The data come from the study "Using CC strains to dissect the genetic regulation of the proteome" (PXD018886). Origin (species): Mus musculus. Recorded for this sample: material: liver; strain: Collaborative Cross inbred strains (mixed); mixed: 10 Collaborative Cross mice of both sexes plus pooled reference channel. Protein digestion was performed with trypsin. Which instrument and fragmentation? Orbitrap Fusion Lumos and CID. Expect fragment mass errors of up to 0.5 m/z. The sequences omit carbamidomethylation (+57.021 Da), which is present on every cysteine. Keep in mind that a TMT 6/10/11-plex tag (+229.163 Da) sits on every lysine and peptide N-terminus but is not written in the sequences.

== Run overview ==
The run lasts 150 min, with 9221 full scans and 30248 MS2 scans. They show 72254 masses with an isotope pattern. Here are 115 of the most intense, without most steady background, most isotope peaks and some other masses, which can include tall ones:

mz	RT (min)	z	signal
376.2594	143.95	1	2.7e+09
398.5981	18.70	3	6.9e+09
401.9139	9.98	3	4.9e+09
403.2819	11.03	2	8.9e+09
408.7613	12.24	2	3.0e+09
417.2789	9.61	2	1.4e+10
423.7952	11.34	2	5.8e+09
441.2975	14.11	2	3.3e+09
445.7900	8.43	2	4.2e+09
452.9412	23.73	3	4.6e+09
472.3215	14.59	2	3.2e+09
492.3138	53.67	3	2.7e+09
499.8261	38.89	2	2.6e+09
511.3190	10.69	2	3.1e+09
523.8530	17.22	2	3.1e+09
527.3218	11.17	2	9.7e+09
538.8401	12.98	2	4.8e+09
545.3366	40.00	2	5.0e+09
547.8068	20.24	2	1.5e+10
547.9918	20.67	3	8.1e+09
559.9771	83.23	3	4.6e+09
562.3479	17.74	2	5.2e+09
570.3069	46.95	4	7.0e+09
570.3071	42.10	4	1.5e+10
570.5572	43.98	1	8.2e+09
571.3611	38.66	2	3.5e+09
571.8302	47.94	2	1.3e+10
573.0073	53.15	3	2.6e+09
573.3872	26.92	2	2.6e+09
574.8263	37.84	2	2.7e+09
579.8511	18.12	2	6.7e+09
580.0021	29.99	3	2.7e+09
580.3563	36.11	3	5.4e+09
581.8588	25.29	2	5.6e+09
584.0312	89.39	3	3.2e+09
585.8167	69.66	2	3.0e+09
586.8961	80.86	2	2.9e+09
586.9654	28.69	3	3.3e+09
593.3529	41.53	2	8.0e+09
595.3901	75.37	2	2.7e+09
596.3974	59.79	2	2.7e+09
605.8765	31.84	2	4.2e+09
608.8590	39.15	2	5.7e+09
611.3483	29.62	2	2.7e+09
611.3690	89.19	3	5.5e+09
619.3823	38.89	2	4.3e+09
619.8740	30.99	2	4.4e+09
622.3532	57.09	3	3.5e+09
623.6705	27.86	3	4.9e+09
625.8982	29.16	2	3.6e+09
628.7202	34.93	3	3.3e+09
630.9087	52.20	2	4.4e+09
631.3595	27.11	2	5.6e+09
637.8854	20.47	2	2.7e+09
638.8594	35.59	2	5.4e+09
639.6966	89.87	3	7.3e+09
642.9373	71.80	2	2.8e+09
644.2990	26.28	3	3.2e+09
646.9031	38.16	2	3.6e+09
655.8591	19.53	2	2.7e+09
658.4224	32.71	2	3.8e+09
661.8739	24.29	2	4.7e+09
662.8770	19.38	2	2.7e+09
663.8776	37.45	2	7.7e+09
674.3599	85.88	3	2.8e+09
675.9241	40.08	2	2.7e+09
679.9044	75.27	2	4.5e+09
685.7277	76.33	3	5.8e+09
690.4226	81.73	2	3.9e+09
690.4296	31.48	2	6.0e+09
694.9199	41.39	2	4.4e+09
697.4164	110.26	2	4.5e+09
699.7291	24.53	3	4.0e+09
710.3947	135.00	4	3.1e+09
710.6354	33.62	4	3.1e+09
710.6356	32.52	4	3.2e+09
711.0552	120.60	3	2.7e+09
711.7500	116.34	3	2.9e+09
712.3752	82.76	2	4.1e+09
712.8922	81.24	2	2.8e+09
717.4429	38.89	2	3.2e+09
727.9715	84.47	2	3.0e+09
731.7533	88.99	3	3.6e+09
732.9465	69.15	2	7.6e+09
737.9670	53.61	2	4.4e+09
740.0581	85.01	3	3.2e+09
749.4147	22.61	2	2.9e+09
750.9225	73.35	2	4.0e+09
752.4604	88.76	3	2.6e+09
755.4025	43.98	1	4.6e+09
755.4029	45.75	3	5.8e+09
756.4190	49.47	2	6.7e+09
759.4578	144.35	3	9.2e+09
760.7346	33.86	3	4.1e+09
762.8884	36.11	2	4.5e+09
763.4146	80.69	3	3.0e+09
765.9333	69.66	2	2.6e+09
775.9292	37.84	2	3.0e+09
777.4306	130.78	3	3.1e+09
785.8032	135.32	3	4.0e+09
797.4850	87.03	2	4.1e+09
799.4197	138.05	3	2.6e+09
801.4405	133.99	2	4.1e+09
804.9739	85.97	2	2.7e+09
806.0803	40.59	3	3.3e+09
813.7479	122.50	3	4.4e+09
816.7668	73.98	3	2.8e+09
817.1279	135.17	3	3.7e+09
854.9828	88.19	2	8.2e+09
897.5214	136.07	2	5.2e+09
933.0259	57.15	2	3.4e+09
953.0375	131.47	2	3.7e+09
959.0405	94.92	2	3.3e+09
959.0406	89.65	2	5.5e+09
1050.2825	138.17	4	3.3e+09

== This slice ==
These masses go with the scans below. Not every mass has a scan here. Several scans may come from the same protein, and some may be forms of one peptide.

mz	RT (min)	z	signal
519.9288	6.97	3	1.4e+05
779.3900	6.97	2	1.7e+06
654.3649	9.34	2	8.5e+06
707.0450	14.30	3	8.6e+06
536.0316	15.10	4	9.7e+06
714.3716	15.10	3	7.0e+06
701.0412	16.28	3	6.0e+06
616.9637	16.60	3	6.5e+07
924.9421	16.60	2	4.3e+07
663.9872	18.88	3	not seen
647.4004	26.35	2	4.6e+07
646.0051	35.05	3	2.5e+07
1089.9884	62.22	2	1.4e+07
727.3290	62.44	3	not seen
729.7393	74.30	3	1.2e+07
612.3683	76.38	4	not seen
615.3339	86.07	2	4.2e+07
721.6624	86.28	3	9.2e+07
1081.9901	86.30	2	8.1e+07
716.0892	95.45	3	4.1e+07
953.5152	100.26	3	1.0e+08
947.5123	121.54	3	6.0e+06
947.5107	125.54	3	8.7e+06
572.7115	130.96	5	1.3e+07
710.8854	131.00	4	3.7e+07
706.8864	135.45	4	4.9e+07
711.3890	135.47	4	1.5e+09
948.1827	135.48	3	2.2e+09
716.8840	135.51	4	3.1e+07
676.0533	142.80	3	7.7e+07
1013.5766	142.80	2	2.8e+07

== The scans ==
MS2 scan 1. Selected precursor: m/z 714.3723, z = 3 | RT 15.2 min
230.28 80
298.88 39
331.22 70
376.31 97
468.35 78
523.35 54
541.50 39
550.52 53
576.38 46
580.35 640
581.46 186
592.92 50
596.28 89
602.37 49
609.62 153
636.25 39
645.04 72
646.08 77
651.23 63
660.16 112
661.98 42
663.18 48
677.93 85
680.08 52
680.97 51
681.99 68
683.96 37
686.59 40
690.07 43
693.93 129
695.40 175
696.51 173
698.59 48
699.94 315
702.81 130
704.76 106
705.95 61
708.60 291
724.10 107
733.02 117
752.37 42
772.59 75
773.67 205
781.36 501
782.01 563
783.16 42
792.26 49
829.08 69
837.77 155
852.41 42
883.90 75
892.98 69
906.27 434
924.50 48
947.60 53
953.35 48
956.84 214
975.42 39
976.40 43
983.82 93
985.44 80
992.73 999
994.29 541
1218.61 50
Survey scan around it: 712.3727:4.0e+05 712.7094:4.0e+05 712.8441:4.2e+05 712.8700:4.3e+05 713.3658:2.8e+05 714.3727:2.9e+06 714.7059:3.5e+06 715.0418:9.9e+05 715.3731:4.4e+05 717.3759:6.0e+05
Potential peptides:
1) THQVSAAPTSSAGDGFK + a sodium ion in place of a proton (+21.982 Da) (site open) (highly likely)
Source protein: Sterol carrier protein 2 (Scp2, P32020)
Fragment matches: 331.22 [b1+] | 376.31 [y1+] | 468.35 [b2+] | 523.35 [y2+] | 580.35 [y3+] | 581.46 [y3+ 13C] | 596.28 [b3+] | 609.62 [y10++] | 645.04 [y11++] | 695.40 [b4+] | 708.60 [p-H2O+++] | 724.10 [y13++] | 773.67 [y14++] | 781.36 [b14++] | 837.77 [y15++] | 906.27 [y16++] | 924.50 [b7+]

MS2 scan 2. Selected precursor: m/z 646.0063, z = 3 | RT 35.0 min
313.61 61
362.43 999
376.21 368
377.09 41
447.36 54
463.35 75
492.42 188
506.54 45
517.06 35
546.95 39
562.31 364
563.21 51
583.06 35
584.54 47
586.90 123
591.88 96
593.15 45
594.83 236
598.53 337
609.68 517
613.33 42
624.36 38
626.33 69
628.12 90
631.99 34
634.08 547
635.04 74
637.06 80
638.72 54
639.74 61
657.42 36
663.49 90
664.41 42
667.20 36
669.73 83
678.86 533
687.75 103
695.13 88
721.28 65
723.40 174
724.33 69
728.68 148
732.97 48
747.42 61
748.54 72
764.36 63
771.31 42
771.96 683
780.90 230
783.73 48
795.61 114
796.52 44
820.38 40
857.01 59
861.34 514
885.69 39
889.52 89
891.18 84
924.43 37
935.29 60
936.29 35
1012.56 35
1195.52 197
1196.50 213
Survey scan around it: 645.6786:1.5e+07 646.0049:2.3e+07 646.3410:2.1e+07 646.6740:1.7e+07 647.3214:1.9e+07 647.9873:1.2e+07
Potential peptides:
1) TVYQYQCTTWK (highly likely)
Source protein: Receptor-type tyrosine-protein phosphatase C (Ptprc, P06800)
Fragment matches: 376.21 [y1+] | 377.09 [y1+ 13C] | 562.31 [y2+] | 563.21 [y2+ 13C] | 586.90 [b7++] | 628.12 [b8-H2O++] | 637.06 [b8++] | 663.49 [y3+] | 664.41 [y3+ 13C] | 678.86 [b9-H2O++] | 687.75 [b9++] | 721.28 [b4+] | 747.42 [y4-NH3+] | 764.36 [y4+] | 771.96 [b10-H2O++] | 780.90 [b10++] | 924.43 [y5+] | 1012.56 [b6+]

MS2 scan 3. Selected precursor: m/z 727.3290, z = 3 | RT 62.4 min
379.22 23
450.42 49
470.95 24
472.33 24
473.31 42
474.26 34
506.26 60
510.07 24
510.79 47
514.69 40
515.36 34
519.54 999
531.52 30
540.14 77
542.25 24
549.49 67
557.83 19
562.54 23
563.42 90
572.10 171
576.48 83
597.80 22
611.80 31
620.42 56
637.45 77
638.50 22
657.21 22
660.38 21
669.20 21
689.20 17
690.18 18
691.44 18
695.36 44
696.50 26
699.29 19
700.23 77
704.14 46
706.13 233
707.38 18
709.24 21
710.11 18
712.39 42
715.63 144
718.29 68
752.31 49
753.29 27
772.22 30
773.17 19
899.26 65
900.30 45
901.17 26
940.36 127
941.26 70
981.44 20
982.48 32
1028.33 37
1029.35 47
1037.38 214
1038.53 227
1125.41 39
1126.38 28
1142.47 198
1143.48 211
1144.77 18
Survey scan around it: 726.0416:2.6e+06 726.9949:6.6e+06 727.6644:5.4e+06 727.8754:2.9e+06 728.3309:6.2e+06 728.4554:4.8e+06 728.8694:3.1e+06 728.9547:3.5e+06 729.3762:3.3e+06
Potential peptides:
1) MLYDM(+15.99)ENPPADDYFGR at M+1 (almost certain)
Source protein: Lipoma-preferred partner homolog (Lpp, Q8BFW7)
Fragment matches: 379.22 [y3+] | 519.54 [y9++] | 542.25 [y4+] | 576.48 [y10++] | 657.21 [y5+] | 752.31 [b4+] | 753.29 [b4+ 13C] | 772.22 [y6+] | 773.17 [y6+ 13C] | 940.36 [y8+] | 941.26 [y8+ 13C] | 1028.33 [b6+] | 1037.38 [y9+] | 1125.41 [b7-NH3+] | 1126.38 [b7-NH3+ 13C] | 1142.47 [b7+]

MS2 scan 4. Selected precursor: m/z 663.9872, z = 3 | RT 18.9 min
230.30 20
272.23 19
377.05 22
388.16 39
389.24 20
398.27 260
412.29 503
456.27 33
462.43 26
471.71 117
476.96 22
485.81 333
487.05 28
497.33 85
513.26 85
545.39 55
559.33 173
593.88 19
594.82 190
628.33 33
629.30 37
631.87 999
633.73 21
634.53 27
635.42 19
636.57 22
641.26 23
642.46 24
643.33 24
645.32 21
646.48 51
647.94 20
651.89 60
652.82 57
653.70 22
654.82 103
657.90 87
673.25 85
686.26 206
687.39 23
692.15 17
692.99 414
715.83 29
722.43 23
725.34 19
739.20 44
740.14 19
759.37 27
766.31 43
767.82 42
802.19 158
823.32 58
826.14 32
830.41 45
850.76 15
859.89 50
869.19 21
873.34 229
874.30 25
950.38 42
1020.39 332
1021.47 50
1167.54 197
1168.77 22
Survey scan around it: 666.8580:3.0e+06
Potential peptides:
1) SAPGSGHFFAECGPSPR (almost certain)
Source protein: ERBB receptor feedback inhibitor 1 (Errfi1, Q99JZ7)
Fragment matches: 388.16 [b2+] | 412.29 [b7++] | 456.27 [y4+] | 485.81 [b8++] | 513.26 [y5+] | 559.33 [b9++] | 594.82 [b10++] | 629.30 [b5+] | 657.90 [p-H2O+++] | 673.25 [y6+] | 686.26 [b6+] | 687.39 [b6+ 13C] | 739.20 [b12++] | 767.82 [b13++] | 802.19 [y7+ or y15++] | 823.32 [b7+] | 859.89 [b15++] | 873.34 [y8+] | 874.30 [y8+ 13C] | 1020.39 [y9+] | 1021.47 [y9+ 13C] | 1167.54 [y10+]

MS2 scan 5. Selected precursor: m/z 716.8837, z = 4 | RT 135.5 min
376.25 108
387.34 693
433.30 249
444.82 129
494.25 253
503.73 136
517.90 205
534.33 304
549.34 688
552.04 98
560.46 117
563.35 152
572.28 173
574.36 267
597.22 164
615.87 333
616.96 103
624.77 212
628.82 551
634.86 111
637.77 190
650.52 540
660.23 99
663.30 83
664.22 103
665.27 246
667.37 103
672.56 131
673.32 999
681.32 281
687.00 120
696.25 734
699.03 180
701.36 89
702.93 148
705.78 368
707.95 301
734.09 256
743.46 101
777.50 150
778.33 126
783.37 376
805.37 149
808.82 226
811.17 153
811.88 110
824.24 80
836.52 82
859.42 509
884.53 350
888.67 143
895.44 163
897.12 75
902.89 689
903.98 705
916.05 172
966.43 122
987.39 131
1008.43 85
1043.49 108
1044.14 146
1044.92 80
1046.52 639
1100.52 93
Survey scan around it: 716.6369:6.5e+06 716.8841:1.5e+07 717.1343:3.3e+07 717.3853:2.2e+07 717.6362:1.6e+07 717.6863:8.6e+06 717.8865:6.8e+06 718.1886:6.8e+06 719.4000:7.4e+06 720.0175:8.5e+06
Potential peptides:
1) KADCTITMADSDLLALMTGK with a sodium ion in place of a proton (+21.982 Da) (unlocalised) (highly likely)
Source protein: Sterol carrier protein 2 (Scp2, P32020)
Fragment matches: 376.25 [y1+] | 387.34 [b3++] | 433.30 [y2+] | 517.90 [b5++] | 534.33 [y3+] | 574.36 [b6++] | 650.52 [y10++] | 665.27 [y4+] | 707.95 [y11++] | 743.46 [y12++] | 783.37 [b10++] | 808.82 [y13++] | 859.42 [y14++] | 895.44 [b12++] | 916.05 [y15++] | 966.43 [y16++] | 1008.43 [b14++] | 1044.14 [b15++] | 1046.52 [y17++] | 1100.52 [b16++]

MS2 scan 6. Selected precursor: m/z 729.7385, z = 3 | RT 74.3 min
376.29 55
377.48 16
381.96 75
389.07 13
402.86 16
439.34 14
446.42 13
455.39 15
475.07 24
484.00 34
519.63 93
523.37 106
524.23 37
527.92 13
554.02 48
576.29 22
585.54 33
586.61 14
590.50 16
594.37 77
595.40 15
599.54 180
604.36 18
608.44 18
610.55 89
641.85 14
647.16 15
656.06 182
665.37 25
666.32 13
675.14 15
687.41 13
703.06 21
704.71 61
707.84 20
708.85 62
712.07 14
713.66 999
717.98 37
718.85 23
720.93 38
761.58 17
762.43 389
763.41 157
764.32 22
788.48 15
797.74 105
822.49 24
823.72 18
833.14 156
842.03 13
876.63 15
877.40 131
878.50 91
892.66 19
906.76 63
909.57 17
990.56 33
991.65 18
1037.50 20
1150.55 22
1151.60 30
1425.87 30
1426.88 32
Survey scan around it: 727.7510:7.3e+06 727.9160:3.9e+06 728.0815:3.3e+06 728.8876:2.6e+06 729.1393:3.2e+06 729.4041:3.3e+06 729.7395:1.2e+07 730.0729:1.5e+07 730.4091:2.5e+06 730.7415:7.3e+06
Potential peptides:
1) IGAHTLSGACLDPAAFK (almost certain)
Source protein: Electron transfer flavoprotein-ubiquinone oxidoreductase, mitochondrial (Etfdh, Q921G7)
Fragment matches: 376.29 [y1+] | 377.48 [y1+ 13C] | 381.96 [y5++] | 484.00 [b8++] | 519.63 [b9++] | 523.37 [y2+] | 524.23 [y2+ 13C] | 594.37 [y3+] | 595.40 [y3+ 13C] | 599.54 [b10++] | 656.06 [b11++] | 665.37 [y4+] | 666.32 [y4+ 13C] | 713.66 [b12++] | 762.43 [y5+] | 763.41 [y5+ 13C] | 797.74 [b14++] | 822.49 [b6+] | 833.14 [b15++] | 877.40 [y6+] | 878.50 [y6+ 13C] | 990.56 [y7+] | 991.65 [y7+ 13C] | 1037.50 [b9+] | 1150.55 [y8+] | 1425.87 [b12+] | 1426.88 [b12+ 13C]

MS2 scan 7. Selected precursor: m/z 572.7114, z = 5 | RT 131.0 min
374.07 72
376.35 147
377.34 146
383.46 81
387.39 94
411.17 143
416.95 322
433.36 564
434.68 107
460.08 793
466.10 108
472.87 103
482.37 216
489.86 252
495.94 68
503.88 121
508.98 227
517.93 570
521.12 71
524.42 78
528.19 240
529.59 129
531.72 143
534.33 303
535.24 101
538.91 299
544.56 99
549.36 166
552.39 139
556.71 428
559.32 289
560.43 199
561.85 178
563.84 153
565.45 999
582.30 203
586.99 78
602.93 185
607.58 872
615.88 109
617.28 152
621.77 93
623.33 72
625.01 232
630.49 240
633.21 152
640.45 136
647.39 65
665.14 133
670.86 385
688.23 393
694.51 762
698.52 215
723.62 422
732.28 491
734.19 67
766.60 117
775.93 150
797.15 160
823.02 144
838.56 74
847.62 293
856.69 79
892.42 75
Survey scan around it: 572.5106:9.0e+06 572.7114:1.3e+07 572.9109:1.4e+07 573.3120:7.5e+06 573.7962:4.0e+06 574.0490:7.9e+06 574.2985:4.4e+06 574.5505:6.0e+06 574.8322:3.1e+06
Potential peptides:
1) KADCTITM(+15.99)ADSDLLALMTGK at M+1 (almost certain)
Source protein: Sterol carrier protein 2 (Scp2, P32020)
Fragment matches: 376.35 [y1+] | 387.39 [b3++] | 433.36 [y2+] | 517.93 [b5++] | 534.33 [y3+] | 535.24 [y3+ 13C] | 625.01 [b7++] | 630.49 [a2+ or y10-H2O++] | 640.45 [b2-H2O+] | 647.39 [y4-H2O+] | 698.52 [b8++] | 732.28 [y12++] | 734.19 [b9++] | 856.69 [y14++] | 892.42 [b12++]

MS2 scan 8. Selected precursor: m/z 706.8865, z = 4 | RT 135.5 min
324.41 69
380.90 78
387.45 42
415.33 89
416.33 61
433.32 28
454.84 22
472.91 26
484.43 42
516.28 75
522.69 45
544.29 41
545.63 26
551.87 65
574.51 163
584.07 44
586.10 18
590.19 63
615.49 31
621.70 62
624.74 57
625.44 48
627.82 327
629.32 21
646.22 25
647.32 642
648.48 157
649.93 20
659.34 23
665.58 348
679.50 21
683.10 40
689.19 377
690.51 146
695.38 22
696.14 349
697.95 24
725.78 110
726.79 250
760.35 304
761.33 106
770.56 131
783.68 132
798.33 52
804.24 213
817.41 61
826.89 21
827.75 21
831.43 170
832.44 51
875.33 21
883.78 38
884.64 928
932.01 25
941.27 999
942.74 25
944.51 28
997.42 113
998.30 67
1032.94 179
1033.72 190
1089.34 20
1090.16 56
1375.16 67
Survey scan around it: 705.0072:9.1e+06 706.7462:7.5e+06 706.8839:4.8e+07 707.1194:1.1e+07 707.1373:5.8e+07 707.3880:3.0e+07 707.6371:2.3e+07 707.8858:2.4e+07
Against scan 5, the neutral mass is about 39.99 Da lighter. The peaks in common include that scan's b6++, b10++ and y2+.
Potential peptides:
1) KADCTITMADSDLLALMT(-18.01)GK (highly likely)
Source protein: Sterol carrier protein 2 (Scp2, P32020)
Fragment matches: 415.33 [y2-H2O+] | 433.32 [y2+] | 472.91 [y7++] | 516.28 [y3+] | 574.51 [b6++] | 629.32 [y4-H2O+] | 647.32 [y4+] | 648.48 [y4+ 13C] | 690.51 [b8++] | 725.78 [b9++] | 760.35 [y5+] | 761.33 [y5+ 13C] | 783.68 [b10++] | 826.89 [b11++] | 831.43 [y6+] | 832.44 [y6+ 13C] | 884.64 [b12++] | 941.27 [b13++] | 944.51 [y7+] | 997.42 [b14++] | 1032.94 [b15++]

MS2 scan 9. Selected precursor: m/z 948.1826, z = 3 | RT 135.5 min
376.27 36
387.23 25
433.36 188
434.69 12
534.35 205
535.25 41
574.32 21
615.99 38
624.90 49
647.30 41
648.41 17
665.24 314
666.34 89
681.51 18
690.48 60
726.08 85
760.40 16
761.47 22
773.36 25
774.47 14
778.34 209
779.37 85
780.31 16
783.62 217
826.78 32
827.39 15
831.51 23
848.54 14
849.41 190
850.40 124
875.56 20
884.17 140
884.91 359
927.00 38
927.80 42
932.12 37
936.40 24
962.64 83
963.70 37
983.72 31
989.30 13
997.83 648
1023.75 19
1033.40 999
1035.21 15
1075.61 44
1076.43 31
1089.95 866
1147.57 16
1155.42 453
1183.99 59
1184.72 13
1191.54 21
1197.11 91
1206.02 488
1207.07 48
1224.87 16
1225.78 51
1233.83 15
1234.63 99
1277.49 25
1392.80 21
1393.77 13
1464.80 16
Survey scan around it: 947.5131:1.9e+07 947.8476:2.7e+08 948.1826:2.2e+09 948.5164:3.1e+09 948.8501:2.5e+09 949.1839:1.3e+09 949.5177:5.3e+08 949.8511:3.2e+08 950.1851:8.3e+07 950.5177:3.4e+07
Compared with scan 8, the neutral mass is about 18.01 Da heavier. Recurring here: that scan's b8++, b9++, b10++, b11++, b12++, b14++, b15++ and y2+. Shifted by that mass: scan 8's y3+ to 534.35, y4+ to 665.24, y5+ to 778.34, y6+ to 849.41, y7+ to 962.64.
Potential peptides:
1) KADCTITMADSDLLALMTGK (almost certain)
Source protein: Sterol carrier protein 2 (Scp2, P32020)
Fragment matches: 376.27 [y1+] | 387.23 [b3++] | 433.36 [y2+] | 534.35 [y3+] | 535.25 [y3+ 13C] | 574.32 [b6++] | 624.90 [b7++] | 647.30 [y4-H2O+] | 648.41 [y4-H2O+ 13C] | 665.24 [y4+] | 666.34 [y4+ 13C] | 690.48 [b8++] | 726.08 [b9++] | 761.47 [y5-NH3+] | 773.36 [b3+] | 774.47 [b3+ 13C] | 778.34 [y5+] | 779.37 [y5+ 13C] | 783.62 [b10++] | 826.78 [b11++] | 831.51 [y6-H2O+] | 849.41 [y6+] | 850.40 [y6+ 13C] | 875.56 [b12-H2O++] | 884.91 [b12++] | 932.12 [b13-H2O++] | 962.64 [y7+] | 963.70 [y7+ 13C] | 997.83 [b14++] | 1033.40 [b15++] | 1075.61 [y8+] | 1076.43 [y8+ 13C] | 1089.95 [b16++] | 1155.42 [b17++] | 1197.11 [b18-NH3++ or b18-H2O++] | 1206.02 [b18++] | 1234.63 [b19++] | 1392.80 [y11+] | 1393.77 [y11+ 13C]

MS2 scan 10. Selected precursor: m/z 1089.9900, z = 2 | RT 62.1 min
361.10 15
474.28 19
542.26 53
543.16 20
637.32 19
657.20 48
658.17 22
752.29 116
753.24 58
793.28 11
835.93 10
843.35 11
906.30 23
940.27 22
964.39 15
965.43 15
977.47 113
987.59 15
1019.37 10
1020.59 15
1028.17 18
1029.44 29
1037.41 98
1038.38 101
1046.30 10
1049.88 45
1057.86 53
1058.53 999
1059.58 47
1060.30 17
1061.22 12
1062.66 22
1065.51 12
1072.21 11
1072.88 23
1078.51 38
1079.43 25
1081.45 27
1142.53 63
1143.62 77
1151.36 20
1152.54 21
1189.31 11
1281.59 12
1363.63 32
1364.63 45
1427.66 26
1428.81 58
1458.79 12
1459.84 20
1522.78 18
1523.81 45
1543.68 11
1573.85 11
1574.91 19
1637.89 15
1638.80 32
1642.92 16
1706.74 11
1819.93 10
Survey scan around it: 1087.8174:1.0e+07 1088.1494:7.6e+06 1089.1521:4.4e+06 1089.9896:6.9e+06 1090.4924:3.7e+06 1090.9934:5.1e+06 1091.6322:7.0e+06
Potential peptides:
1) MLYDM(+15.99)ENPPADDYFGR (almost certain)
Source protein: Lipoma-preferred partner homolog (Lpp, Q8BFW7)
Fragment matches: 542.26 [y4+] | 543.16 [y4+ 13C] | 657.20 [y5+] | 658.17 [y5+ 13C] | 752.29 [b4+] | 753.24 [b4+ 13C] | 843.35 [y7+] | 940.27 [y8+] | 1037.41 [y9+] | 1142.53 [b7+] | 1151.36 [y10+] | 1427.66 [y12+]

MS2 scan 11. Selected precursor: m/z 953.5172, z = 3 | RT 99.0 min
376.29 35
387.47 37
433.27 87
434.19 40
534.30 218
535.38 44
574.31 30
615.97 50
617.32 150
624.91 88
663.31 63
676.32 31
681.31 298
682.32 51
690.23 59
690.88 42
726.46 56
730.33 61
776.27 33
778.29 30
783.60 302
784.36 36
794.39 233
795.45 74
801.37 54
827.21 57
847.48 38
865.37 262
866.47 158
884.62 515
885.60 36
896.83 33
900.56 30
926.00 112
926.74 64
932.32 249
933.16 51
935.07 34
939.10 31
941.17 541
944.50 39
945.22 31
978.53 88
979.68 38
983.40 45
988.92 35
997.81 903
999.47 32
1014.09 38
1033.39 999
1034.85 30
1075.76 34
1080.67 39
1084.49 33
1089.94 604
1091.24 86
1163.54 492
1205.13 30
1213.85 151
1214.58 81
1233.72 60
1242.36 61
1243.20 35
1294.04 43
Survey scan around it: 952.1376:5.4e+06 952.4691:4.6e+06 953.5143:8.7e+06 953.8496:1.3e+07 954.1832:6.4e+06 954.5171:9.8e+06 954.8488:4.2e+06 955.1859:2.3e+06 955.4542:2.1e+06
Compared with scan 9, this peptide measures about 16.00 Da heavier. Recurring here: that scan's b10++, b12++, b14++, b15++, b16++, y1+, y2+ and y3+. Moved by the same mass, divided by the ion's charge: that scan's b17++ to 1163.54, b18++ to 1213.85, y4+ to 681.31, y5+ to 794.39, y6+ to 865.37.
Potential peptides:
1) KADCTITMADSDLLALM(+15.99)TGK (almost certain)
Source protein: Sterol carrier protein 2 (Scp2, P32020)
Fragment matches: 376.29 [y1+] | 433.27 [y2+] | 534.30 [y3+] | 535.38 [y3+ 13C] | 574.31 [b6++] | 624.91 [b7++] | 663.31 [y4-H2O+] | 681.31 [y4+] | 682.32 [y4+ 13C] | 783.60 [b10++] | 794.39 [y5+] | 795.45 [y5+ 13C] | 865.37 [y6+] | 866.47 [y6+ 13C] | 884.62 [b12++] | 932.32 [b13-H2O++ or b13-NH3++] | 941.17 [b13++] | 978.53 [y7+] | 979.68 [y7+ 13C] | 997.81 [b14++] | 1033.39 [b15++] | 1089.94 [b16++] | 1163.54 [b17++] | 1213.85 [b18++]

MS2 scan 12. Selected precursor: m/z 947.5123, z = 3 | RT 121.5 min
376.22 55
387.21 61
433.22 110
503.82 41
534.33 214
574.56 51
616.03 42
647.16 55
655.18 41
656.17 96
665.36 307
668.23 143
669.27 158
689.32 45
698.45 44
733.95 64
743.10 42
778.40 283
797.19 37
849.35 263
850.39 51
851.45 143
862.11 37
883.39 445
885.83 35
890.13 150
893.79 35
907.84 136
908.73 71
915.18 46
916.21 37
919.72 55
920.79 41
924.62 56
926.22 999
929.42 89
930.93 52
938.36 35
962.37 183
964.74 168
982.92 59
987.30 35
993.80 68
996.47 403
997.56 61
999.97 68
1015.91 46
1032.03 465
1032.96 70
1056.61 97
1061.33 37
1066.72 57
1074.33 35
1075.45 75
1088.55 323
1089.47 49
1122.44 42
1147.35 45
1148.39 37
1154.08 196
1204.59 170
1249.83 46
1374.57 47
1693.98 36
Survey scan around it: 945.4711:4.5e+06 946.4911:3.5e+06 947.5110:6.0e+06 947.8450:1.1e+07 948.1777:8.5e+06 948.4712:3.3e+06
Potential peptides:
1) KADCTITM(+15.99)ADSD(-18.01)LLALMTGK (less likely)
2) KADCTITM(+15.99)AD(-18.01)SDLLALMTGK (less likely)
3) KADCTITM(+15.99)ADS(-18.01)DLLALMTGK (less likely)
4) KADCTIT(-18.01)M(+15.99)ADSDLLALMTGK (less likely)
The fragments leave the site open.
Source protein: Sterol carrier protein 2 (Scp2, P32020)
Fragment matches (best match): 376.22 [y1+] | 387.21 [b3++] | 433.22 [y2+] | 534.33 [y3+] | 665.36 [y4+] | 698.45 [b8++] | 733.95 [b9++] | 778.40 [y5+] | 797.19 [y13++] | 849.35 [y6+] | 850.39 [y6+ 13C] | 883.39 [b12++] | 930.93 [b13-H2O++] | 962.37 [y7+] | 996.47 [b14++] | 1032.03 [b15++] | 1075.45 [y8+] | 1088.55 [b16++] | 1154.08 [b17++] | 1204.59 [b18++] | 1374.57 [y11+] | 1693.98 [y14+]

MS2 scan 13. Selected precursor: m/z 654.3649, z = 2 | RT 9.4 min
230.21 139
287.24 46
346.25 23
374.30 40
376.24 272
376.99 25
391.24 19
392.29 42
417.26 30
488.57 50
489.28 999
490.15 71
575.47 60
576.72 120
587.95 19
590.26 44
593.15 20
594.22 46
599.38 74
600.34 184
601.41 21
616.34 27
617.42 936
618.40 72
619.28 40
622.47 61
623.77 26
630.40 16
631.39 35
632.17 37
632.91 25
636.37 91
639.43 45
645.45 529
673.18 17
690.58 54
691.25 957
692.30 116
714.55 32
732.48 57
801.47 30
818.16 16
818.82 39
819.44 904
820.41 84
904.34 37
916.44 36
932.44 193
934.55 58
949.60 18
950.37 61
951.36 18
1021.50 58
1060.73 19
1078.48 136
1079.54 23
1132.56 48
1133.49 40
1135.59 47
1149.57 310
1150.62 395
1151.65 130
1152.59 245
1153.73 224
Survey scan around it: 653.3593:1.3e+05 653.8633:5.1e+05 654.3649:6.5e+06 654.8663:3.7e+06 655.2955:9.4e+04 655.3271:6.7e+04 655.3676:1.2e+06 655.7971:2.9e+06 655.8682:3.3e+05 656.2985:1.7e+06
Potential peptides:
1) GSDSDQLK (almost certain)
Source protein: Electron transfer flavoprotein-ubiquinone oxidoreductase, mitochondrial (Etfdh, Q921G7)
Fragment matches: 287.24 [b1+] | 346.25 [a2+] | 374.30 [b2+] | 376.24 [y1+] | 489.28 [b3+ or y2+] | 599.38 [y3-H2O+] | 600.34 [y3-NH3+] | 601.41 [y3-NH3+ 13C] | 617.42 [y3+] | 618.40 [y3+ 13C] | 645.45 [p-H2O++] | 691.25 [b5+] | 692.30 [b5+ 13C] | 732.48 [y4+] | 819.44 [y5+] | 820.41 [y5+ 13C] | 916.44 [y6-H2O+] | 932.44 [b7+] | 934.55 [y6+] | 1021.50 [y7+]

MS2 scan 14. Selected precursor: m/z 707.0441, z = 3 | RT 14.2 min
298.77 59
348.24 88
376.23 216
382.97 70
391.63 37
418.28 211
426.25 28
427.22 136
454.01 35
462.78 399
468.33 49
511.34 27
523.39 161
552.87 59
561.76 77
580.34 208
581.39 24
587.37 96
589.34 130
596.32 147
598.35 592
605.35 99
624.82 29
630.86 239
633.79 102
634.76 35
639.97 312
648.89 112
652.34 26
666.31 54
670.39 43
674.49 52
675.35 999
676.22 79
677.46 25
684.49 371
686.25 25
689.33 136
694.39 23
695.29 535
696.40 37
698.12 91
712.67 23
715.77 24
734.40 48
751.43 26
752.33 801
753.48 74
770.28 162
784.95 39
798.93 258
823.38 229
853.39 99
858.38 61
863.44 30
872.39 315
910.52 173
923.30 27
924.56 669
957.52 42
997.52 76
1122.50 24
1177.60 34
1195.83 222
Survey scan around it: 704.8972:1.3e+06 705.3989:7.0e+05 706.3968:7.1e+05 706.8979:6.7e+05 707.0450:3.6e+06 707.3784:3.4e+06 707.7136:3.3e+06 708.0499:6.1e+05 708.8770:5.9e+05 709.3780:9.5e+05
Against scan 1, this peptide measures about 21.98 Da lighter. The peaks in common include scan 1's b2+, b3+, b7+, y1+, y2+ and y3+. Moved by the same mass, divided by the ion's charge: scan 1's b14++ to 770.28, y10++ to 598.35, y11++ to 633.79.
Potential peptides:
1) THQVSAAPTSSAGDGFK (almost certain)
Source protein: Sterol carrier protein 2 (Scp2, P32020)
Fragment matches: 298.77 [b3++] | 348.24 [b4++ or y4++] | 376.23 [y1+] | 427.22 [b6++] | 462.78 [b7++] | 468.33 [b2+] | 511.34 [b8++] | 523.39 [y2+] | 561.76 [b9++] | 580.34 [y3+] | 581.39 [y3+ 13C] | 589.34 [y10-H2O++] | 596.32 [b3+] | 598.35 [y10++] | 605.35 [b10++] | 633.79 [y11++] | 639.97 [b11-H2O++] | 648.89 [b11++] | 675.35 [b12-H2O++] | 684.49 [b12++] | 695.29 [y4+ or b4+] | 734.40 [y5-H2O+] | 752.33 [y5+] | 753.48 [y5+ 13C] | 770.28 [b14++] | 798.93 [b15++] | 823.38 [y6+] | 853.39 [b6+] | 872.39 [b16++] | 910.52 [y7+] | 924.56 [b7+] | 997.52 [y8+] | 1122.50 [b9+] | 1177.60 [y10-H2O+] | 1195.83 [y10+]

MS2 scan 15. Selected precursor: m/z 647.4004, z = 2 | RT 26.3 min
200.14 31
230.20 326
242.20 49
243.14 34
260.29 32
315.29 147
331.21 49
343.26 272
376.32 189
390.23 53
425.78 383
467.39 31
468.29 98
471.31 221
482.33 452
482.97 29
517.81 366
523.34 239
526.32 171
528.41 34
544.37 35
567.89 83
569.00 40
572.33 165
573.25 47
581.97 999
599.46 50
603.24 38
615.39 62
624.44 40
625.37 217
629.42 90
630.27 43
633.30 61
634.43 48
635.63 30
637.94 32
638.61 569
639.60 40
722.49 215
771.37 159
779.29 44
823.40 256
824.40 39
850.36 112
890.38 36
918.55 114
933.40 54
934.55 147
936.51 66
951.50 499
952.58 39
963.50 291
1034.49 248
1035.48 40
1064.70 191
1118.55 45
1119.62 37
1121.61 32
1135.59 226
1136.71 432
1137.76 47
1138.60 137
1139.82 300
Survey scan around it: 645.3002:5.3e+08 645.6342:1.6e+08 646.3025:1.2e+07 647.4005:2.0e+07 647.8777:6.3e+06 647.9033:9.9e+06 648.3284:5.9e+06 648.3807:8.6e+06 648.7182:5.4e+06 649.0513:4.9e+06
Potential peptides:
1) IQTAQFK (highly likely)
Source protein: Complement component C8 alpha chain (C8a, Q8K182)
Fragment matches: 315.29 [a1+] | 343.26 [b1+] | 376.32 [y1+] | 471.31 [b2+] | 523.34 [y2+] | 544.37 [a3+] | 572.33 [b3+] | 573.25 [b3+ 13C] | 615.39 [a4+] | 625.37 [b4-H2O+] | 633.30 [y3-H2O+] | 638.61 [p-H2O++] | 722.49 [y4+] | 771.37 [b5+] | 823.40 [y5+] | 824.40 [y5+ 13C] | 918.55 [b6+] | 934.55 [y6-NH3+] | 951.50 [y6+] | 952.58 [y6+ 13C]

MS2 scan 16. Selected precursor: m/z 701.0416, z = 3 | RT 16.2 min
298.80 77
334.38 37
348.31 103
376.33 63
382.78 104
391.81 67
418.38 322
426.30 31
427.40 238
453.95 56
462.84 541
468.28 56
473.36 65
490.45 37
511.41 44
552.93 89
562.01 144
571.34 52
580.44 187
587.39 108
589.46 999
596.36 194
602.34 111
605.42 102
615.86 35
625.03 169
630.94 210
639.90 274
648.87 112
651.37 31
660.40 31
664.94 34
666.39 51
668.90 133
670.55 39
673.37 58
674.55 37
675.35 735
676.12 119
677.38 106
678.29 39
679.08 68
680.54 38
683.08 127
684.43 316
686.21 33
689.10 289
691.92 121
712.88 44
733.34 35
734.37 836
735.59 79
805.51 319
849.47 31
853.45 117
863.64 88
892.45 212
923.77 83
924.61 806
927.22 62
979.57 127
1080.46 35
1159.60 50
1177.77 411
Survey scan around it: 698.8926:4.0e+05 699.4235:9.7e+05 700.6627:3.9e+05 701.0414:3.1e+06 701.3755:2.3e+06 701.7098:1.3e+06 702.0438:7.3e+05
Potential peptides: unknown

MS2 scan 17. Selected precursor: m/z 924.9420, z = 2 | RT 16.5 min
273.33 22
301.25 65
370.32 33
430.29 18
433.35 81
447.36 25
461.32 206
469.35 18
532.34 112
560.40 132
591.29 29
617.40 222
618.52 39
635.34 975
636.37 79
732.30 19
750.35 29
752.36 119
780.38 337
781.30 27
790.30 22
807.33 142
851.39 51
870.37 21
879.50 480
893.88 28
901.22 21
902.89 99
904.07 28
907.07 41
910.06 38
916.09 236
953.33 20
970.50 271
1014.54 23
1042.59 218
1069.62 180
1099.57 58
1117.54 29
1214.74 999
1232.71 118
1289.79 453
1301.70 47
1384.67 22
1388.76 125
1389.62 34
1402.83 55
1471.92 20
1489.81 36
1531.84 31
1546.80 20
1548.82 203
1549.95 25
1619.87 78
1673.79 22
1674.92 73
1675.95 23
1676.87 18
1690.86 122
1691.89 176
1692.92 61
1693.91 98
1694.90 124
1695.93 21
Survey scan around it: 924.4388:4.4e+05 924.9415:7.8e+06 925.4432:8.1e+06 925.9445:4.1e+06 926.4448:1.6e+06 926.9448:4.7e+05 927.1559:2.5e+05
Potential peptides:
1) ACVGYVYGDSTSGQR (almost certain)
Source protein: Sterol carrier protein 2 (Scp2, P32020)
Fragment matches: 273.33 [a1+] | 301.25 [b1+] | 430.29 [y4-NH3+] | 433.35 [a2+] | 447.36 [y4+] | 461.32 [b2+] | 532.34 [a3+] | 560.40 [b3+] | 617.40 [b4+] | 618.52 [b4+ 13C] | 635.34 [y6+] | 636.37 [y6+ 13C] | 750.35 [y7+] | 752.36 [a5+] | 780.38 [b5+] | 781.30 [b5+ 13C] | 807.33 [y8+] | 879.50 [b6+] | 916.09 [p-H2O++] | 970.50 [y9+] | 1014.54 [a7+] | 1042.59 [b7+] | 1069.62 [y10+] | 1099.57 [b8+] | 1214.74 [b9+] | 1232.71 [y11+] | 1289.79 [y12+] | 1301.70 [b10+] | 1384.67 [b11-H2O+] | 1388.76 [y13+] | 1389.62 [y13+ 13C] | 1402.83 [b11+] | 1489.81 [b12+] | 1531.84 [y14-NH3+] | 1546.80 [b13+] | 1548.82 [y14+] | 1549.95 [y14+ 13C] | 1674.92 [b14+] | 1675.95 [b14+ 13C]

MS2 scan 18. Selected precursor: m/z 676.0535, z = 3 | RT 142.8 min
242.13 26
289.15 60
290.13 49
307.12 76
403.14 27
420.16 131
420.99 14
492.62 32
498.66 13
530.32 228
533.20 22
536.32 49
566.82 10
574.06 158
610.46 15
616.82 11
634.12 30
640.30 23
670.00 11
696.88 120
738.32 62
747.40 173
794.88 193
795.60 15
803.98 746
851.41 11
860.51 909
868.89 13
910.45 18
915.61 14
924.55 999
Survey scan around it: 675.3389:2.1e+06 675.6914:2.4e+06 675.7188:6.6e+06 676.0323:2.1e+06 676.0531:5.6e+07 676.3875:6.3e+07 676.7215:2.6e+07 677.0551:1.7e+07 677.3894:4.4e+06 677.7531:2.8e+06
Potential peptides:
1) SKPVFDFLTILQC (almost certain)
Source protein: Sterol carrier protein 2 (Scp2, P32020)
Fragment matches: 307.12 [y2+] | 403.14 [y3-NH3+] | 420.16 [y3+] | 420.99 [y3+ 13C] | 533.20 [y4+] | 640.30 [b7++] | 696.88 [b8++] | 738.32 [b9-H2O++] | 747.40 [y6+] | 794.88 [b10-H2O++] | 803.98 [b10++] | 860.51 [b11++] | 924.55 [b12++]

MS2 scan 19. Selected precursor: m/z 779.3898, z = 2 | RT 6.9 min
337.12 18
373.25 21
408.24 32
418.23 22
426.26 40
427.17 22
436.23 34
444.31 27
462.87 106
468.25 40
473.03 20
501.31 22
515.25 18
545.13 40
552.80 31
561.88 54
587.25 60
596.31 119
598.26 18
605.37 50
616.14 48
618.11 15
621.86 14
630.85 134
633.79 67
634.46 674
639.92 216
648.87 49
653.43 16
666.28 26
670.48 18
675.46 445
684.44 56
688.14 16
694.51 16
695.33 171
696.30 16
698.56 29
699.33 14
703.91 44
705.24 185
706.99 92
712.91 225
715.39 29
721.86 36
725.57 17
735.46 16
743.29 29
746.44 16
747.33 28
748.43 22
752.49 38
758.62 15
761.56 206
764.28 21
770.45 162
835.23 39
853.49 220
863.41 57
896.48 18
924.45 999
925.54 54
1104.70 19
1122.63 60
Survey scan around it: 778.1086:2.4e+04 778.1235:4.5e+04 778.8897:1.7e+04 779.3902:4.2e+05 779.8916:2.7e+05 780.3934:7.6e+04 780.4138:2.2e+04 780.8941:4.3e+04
Compared with scan 14, this peptide measures about 561.35 Da lighter. The peaks in common include scan 14's b2+, b3+, b6+, b7+, b7++ and b9+. Shifted by that mass: that scan's y8+ to 436.23 (y5+ here), y10+ to 634.46 (y7+ here).
Potential peptides:
1) THQVSAAPTSSAGD (almost certain)
Source protein: Sterol carrier protein 2 (Scp2, P32020)
Fragment matches: 436.23 [y5+] | 462.87 [b7++] | 468.25 [b2+] | 596.31 [b3+] | 616.14 [y7-H2O+] | 634.46 [y7+] | 639.92 [b11-H2O++] | 675.46 [b12-H2O++] | 695.33 [b4+] | 696.30 [b4+ 13C] | 705.24 [y8+] | 712.91 [b13++] | 770.45 [p-H2O++] | 853.49 [b6+] | 863.41 [y10+] | 924.45 [b7+] | 925.54 [b7+ 13C] | 1122.63 [b9+]

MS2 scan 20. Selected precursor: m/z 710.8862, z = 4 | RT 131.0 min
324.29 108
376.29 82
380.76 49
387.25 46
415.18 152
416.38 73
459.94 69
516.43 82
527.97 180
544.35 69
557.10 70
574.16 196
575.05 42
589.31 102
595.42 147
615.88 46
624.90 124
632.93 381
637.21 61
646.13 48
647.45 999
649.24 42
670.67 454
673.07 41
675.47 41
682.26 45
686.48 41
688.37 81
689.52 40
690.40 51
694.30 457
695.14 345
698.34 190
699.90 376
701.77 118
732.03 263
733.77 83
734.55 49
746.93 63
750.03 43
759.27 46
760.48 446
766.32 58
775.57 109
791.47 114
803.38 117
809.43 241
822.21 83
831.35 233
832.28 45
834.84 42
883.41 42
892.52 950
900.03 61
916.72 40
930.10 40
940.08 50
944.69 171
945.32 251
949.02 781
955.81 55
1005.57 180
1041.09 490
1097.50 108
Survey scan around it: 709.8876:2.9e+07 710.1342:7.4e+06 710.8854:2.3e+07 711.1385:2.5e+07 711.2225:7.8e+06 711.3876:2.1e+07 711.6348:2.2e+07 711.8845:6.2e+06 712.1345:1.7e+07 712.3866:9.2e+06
Relative to scan 8, this peptide measures about 16.00 Da heavier. The peaks in common include that scan's y3+, y4+, y5+, y6+ and y7+. Moved by the same mass, divided by the ion's charge: that scan's b8++ to 698.34, b10++ to 791.47, b12++ to 892.52, b13++ to 949.02, b14++ to 1005.57.
Potential peptides:
1) KADCTITM(+15.99)ADSDLLALMT(-18.01)GK (more likely than not)
Source protein: Sterol carrier protein 2 (Scp2, P32020), if the peptide is right
Fragment matches: 324.29 [y4++] | 376.29 [y1+] | 380.76 [y5++] | 387.25 [b3++] | 516.43 [y3+] | 624.90 [b7++] | 647.45 [y4+] | 688.37 [y11++] | 698.34 [b8++] | 760.48 [y5+] | 791.47 [b10++] | 831.35 [y6+] | 832.28 [y6+ 13C] | 892.52 [b12++] | 944.69 [y7+] | 949.02 [b13++] | 1005.57 [b14++] | 1041.09 [b15++] | 1097.50 [b16++]

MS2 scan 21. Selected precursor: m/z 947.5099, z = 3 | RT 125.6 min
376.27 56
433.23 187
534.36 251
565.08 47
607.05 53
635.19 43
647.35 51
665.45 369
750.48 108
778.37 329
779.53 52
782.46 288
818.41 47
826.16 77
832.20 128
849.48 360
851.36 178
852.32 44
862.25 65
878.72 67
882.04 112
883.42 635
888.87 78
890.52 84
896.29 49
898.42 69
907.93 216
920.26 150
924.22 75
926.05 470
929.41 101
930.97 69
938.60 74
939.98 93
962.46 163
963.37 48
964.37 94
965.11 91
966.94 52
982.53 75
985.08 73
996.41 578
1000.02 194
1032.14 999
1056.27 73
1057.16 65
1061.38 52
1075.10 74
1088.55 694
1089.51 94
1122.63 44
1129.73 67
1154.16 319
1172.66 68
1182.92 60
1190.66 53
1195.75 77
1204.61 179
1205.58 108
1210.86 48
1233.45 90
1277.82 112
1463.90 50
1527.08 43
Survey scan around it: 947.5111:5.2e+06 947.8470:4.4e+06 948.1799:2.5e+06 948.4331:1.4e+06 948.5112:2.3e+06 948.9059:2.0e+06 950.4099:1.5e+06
Potential peptides:
1) KAD(-18.01)CTITM(+15.99)ADSDLLALMTGK (about even)
2) KADCT(-18.01)ITM(+15.99)ADSDLLALMTGK (less likely)
3) KADCTIT(-18.01)M(+15.99)ADSDLLALMTGK (less likely)
The fragments leave the site open.
Source protein: Sterol carrier protein 2 (Scp2, P32020)
Fragment matches (best match): 376.27 [y1+] | 433.23 [y2+] | 534.36 [y3+] | 647.35 [y4-H2O+] | 665.45 [y4+] | 778.37 [y5+] | 779.53 [y5+ 13C] | 782.46 [b10++] | 826.16 [b11++] | 849.48 [y6+] | 883.42 [b12++] | 898.42 [b4-NH3+] | 930.97 [b13-H2O++] | 939.98 [b13++] | 962.46 [y7+] | 963.37 [y7+ 13C] | 996.41 [b14++] | 1032.14 [b15++] | 1088.55 [b16++] | 1129.73 [b6+] | 1154.16 [b17++] | 1172.66 [y9-H2O+] | 1190.66 [y9+] | 1195.75 [b18-H2O++] | 1204.61 [b18++] | 1233.45 [b19++] | 1277.82 [y10+] | 1463.90 [y12+]

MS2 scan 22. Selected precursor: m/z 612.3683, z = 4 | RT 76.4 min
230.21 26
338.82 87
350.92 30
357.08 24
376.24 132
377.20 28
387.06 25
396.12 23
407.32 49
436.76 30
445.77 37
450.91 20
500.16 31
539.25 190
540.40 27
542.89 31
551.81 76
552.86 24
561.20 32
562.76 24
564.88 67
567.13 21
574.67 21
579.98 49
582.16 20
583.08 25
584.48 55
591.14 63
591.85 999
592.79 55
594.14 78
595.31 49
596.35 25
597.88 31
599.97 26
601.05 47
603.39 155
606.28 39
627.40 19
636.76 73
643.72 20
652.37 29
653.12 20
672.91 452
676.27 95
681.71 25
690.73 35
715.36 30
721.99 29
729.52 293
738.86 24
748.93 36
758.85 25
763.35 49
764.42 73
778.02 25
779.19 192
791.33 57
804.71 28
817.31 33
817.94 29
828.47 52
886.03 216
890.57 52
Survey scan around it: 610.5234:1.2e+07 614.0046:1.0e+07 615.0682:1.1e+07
Potential peptides:
1) KLISVETDIVVDHYK (almost certain)
Source protein: Heat shock protein 75 kDa, mitochondrial (Trap1, Q9CQN1)
Fragment matches: 338.82 [y3++] | 376.24 [y1+] | 377.20 [y1+ 13C] | 539.25 [y2+] | 540.40 [y2+ 13C] | 551.81 [y7++] | 672.91 [b8++] | 676.27 [y3+] | 729.52 [b9++] | 779.19 [b10++] | 791.33 [y4+] | 817.31 [y12++] | 828.47 [b11++] | 886.03 [b12++]

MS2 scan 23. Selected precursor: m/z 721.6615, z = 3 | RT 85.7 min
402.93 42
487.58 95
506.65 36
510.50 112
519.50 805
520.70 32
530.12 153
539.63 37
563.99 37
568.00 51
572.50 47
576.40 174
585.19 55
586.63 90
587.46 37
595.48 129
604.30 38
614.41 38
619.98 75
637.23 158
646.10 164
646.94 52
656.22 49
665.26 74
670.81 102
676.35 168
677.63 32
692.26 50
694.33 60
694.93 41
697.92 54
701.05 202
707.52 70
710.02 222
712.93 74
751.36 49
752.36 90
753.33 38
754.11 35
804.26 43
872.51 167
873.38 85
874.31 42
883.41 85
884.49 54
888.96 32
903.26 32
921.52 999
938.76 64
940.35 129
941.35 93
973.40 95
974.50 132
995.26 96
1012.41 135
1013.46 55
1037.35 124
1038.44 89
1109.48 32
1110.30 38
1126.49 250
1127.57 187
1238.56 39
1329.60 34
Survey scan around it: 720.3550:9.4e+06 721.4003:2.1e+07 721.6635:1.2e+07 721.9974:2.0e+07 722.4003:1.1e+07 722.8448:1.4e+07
Compared with scan 10, the neutral mass is about 16.00 Da lighter. Recurring here: that scan's b4+, y8+ and y9+. Shifted by that mass: that scan's b7+ to 1126.49.
Potential peptides:
1) MLYDMENPPADDYFGR (highly likely)
Source protein: Lipoma-preferred partner homolog (Lpp, Q8BFW7)
Fragment matches: 519.50 [y9++] | 576.40 [y10++] | 637.23 [b3+] | 752.36 [b4+] | 753.33 [b4+ 13C] | 883.41 [b5+] | 884.49 [b5+ 13C] | 940.35 [y8+] | 941.35 [y8+ 13C] | 995.26 [b15++] | 1012.41 [b6+] | 1013.46 [b6+ 13C] | 1037.35 [y9+] | 1038.44 [y9+ 13C] | 1109.48 [b7-NH3+] | 1126.49 [b7+] | 1127.57 [b7+ 13C]

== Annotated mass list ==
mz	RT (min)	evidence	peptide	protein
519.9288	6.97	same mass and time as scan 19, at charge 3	THQVSAAPTSSAGD	Scp2
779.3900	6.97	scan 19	THQVSAAPTSSAGD	Scp2
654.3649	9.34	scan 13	GSDSDQLK	Etfdh
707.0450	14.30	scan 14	THQVSAAPTSSAGDGFK	Scp2
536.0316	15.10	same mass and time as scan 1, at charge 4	THQVSAAPTSSAGDGFK plus a sodium ion in place of a proton (+21.982 Da), site not determined	Scp2
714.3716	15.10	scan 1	THQVSAAPTSSAGDGFK and a sodium ion in place of a proton (+21.982 Da), position not fixed by the fragments	Scp2
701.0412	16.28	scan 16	not assigned	-
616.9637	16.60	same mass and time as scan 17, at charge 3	ACVGYVYGDSTSGQR	Scp2
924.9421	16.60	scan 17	ACVGYVYGDSTSGQR	Scp2
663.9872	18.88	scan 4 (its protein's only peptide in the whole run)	SAPGSGHFFAECGPSPR	Errfi1 (rests on one peptide)
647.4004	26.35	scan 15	IQTAQFK	C8a
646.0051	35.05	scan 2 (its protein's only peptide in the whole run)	TVYQYQCTTWK	Ptprc (rests on one peptide)
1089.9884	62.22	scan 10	MLYDM(+15.99)ENPPADDYFGR	Lpp
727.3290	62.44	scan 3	MLYDM(+15.99)ENPPADDYFGR at M+1	Lpp
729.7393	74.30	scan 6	IGAHTLSGACLDPAAFK	Etfdh
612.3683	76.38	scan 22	KLISVETDIVVDHYK	Trap1
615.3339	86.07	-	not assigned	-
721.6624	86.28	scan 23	MLYDMENPPADDYFGR	Lpp
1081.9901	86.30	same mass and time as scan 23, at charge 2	MLYDMENPPADDYFGR	Lpp
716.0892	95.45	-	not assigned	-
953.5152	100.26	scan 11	KADCTITMADSDLLALM(+15.99)TGK	Scp2
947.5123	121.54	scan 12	KADCTITM(+15.99)ADSD(-18.01)LLALMTGK (site uncertain)	Scp2
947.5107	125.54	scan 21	KAD(-18.01)CTITM(+15.99)ADSDLLALMTGK (site uncertain)	Scp2
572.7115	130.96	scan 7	KADCTITM(+15.99)ADSDLLALMTGK at M+1	Scp2
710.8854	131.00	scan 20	KADCTITM(+15.99)ADSDLLALMT(-18.01)GK (uncertain)	Scp2, if the peptide is right
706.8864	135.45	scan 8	KADCTITMADSDLLALMT(-18.01)GK	Scp2
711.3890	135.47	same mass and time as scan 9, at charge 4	KADCTITMADSDLLALMTGK	Scp2
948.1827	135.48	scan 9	KADCTITMADSDLLALMTGK	Scp2
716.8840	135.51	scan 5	KADCTITMADSDLLALMTGK plus a sodium ion in place of a proton (+21.982 Da), site not determined	Scp2
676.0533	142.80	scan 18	SKPVFDFLTILQC	Scp2
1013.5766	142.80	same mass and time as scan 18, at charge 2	SKPVFDFLTILQC	Scp2

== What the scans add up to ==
- Scans 1, 5, 7, 8, 9, 11, 12, 14, 17, 18, 19 and 21: 5 peptides of Sterol carrier protein 2 (Scp2, P32020). These scans cover residues 60-74, 212-224, 416-432 and 492-511 of its 547 residues. Scan 20 may belong here too.
- Scans 6 and 13: 2 peptides of Electron transfer flavoprotein-ubiquinone oxidoreductase, mitochondrial (Etfdh, Q921G7). These scans cover residues 108-124 and 489-496 of its 616 residues.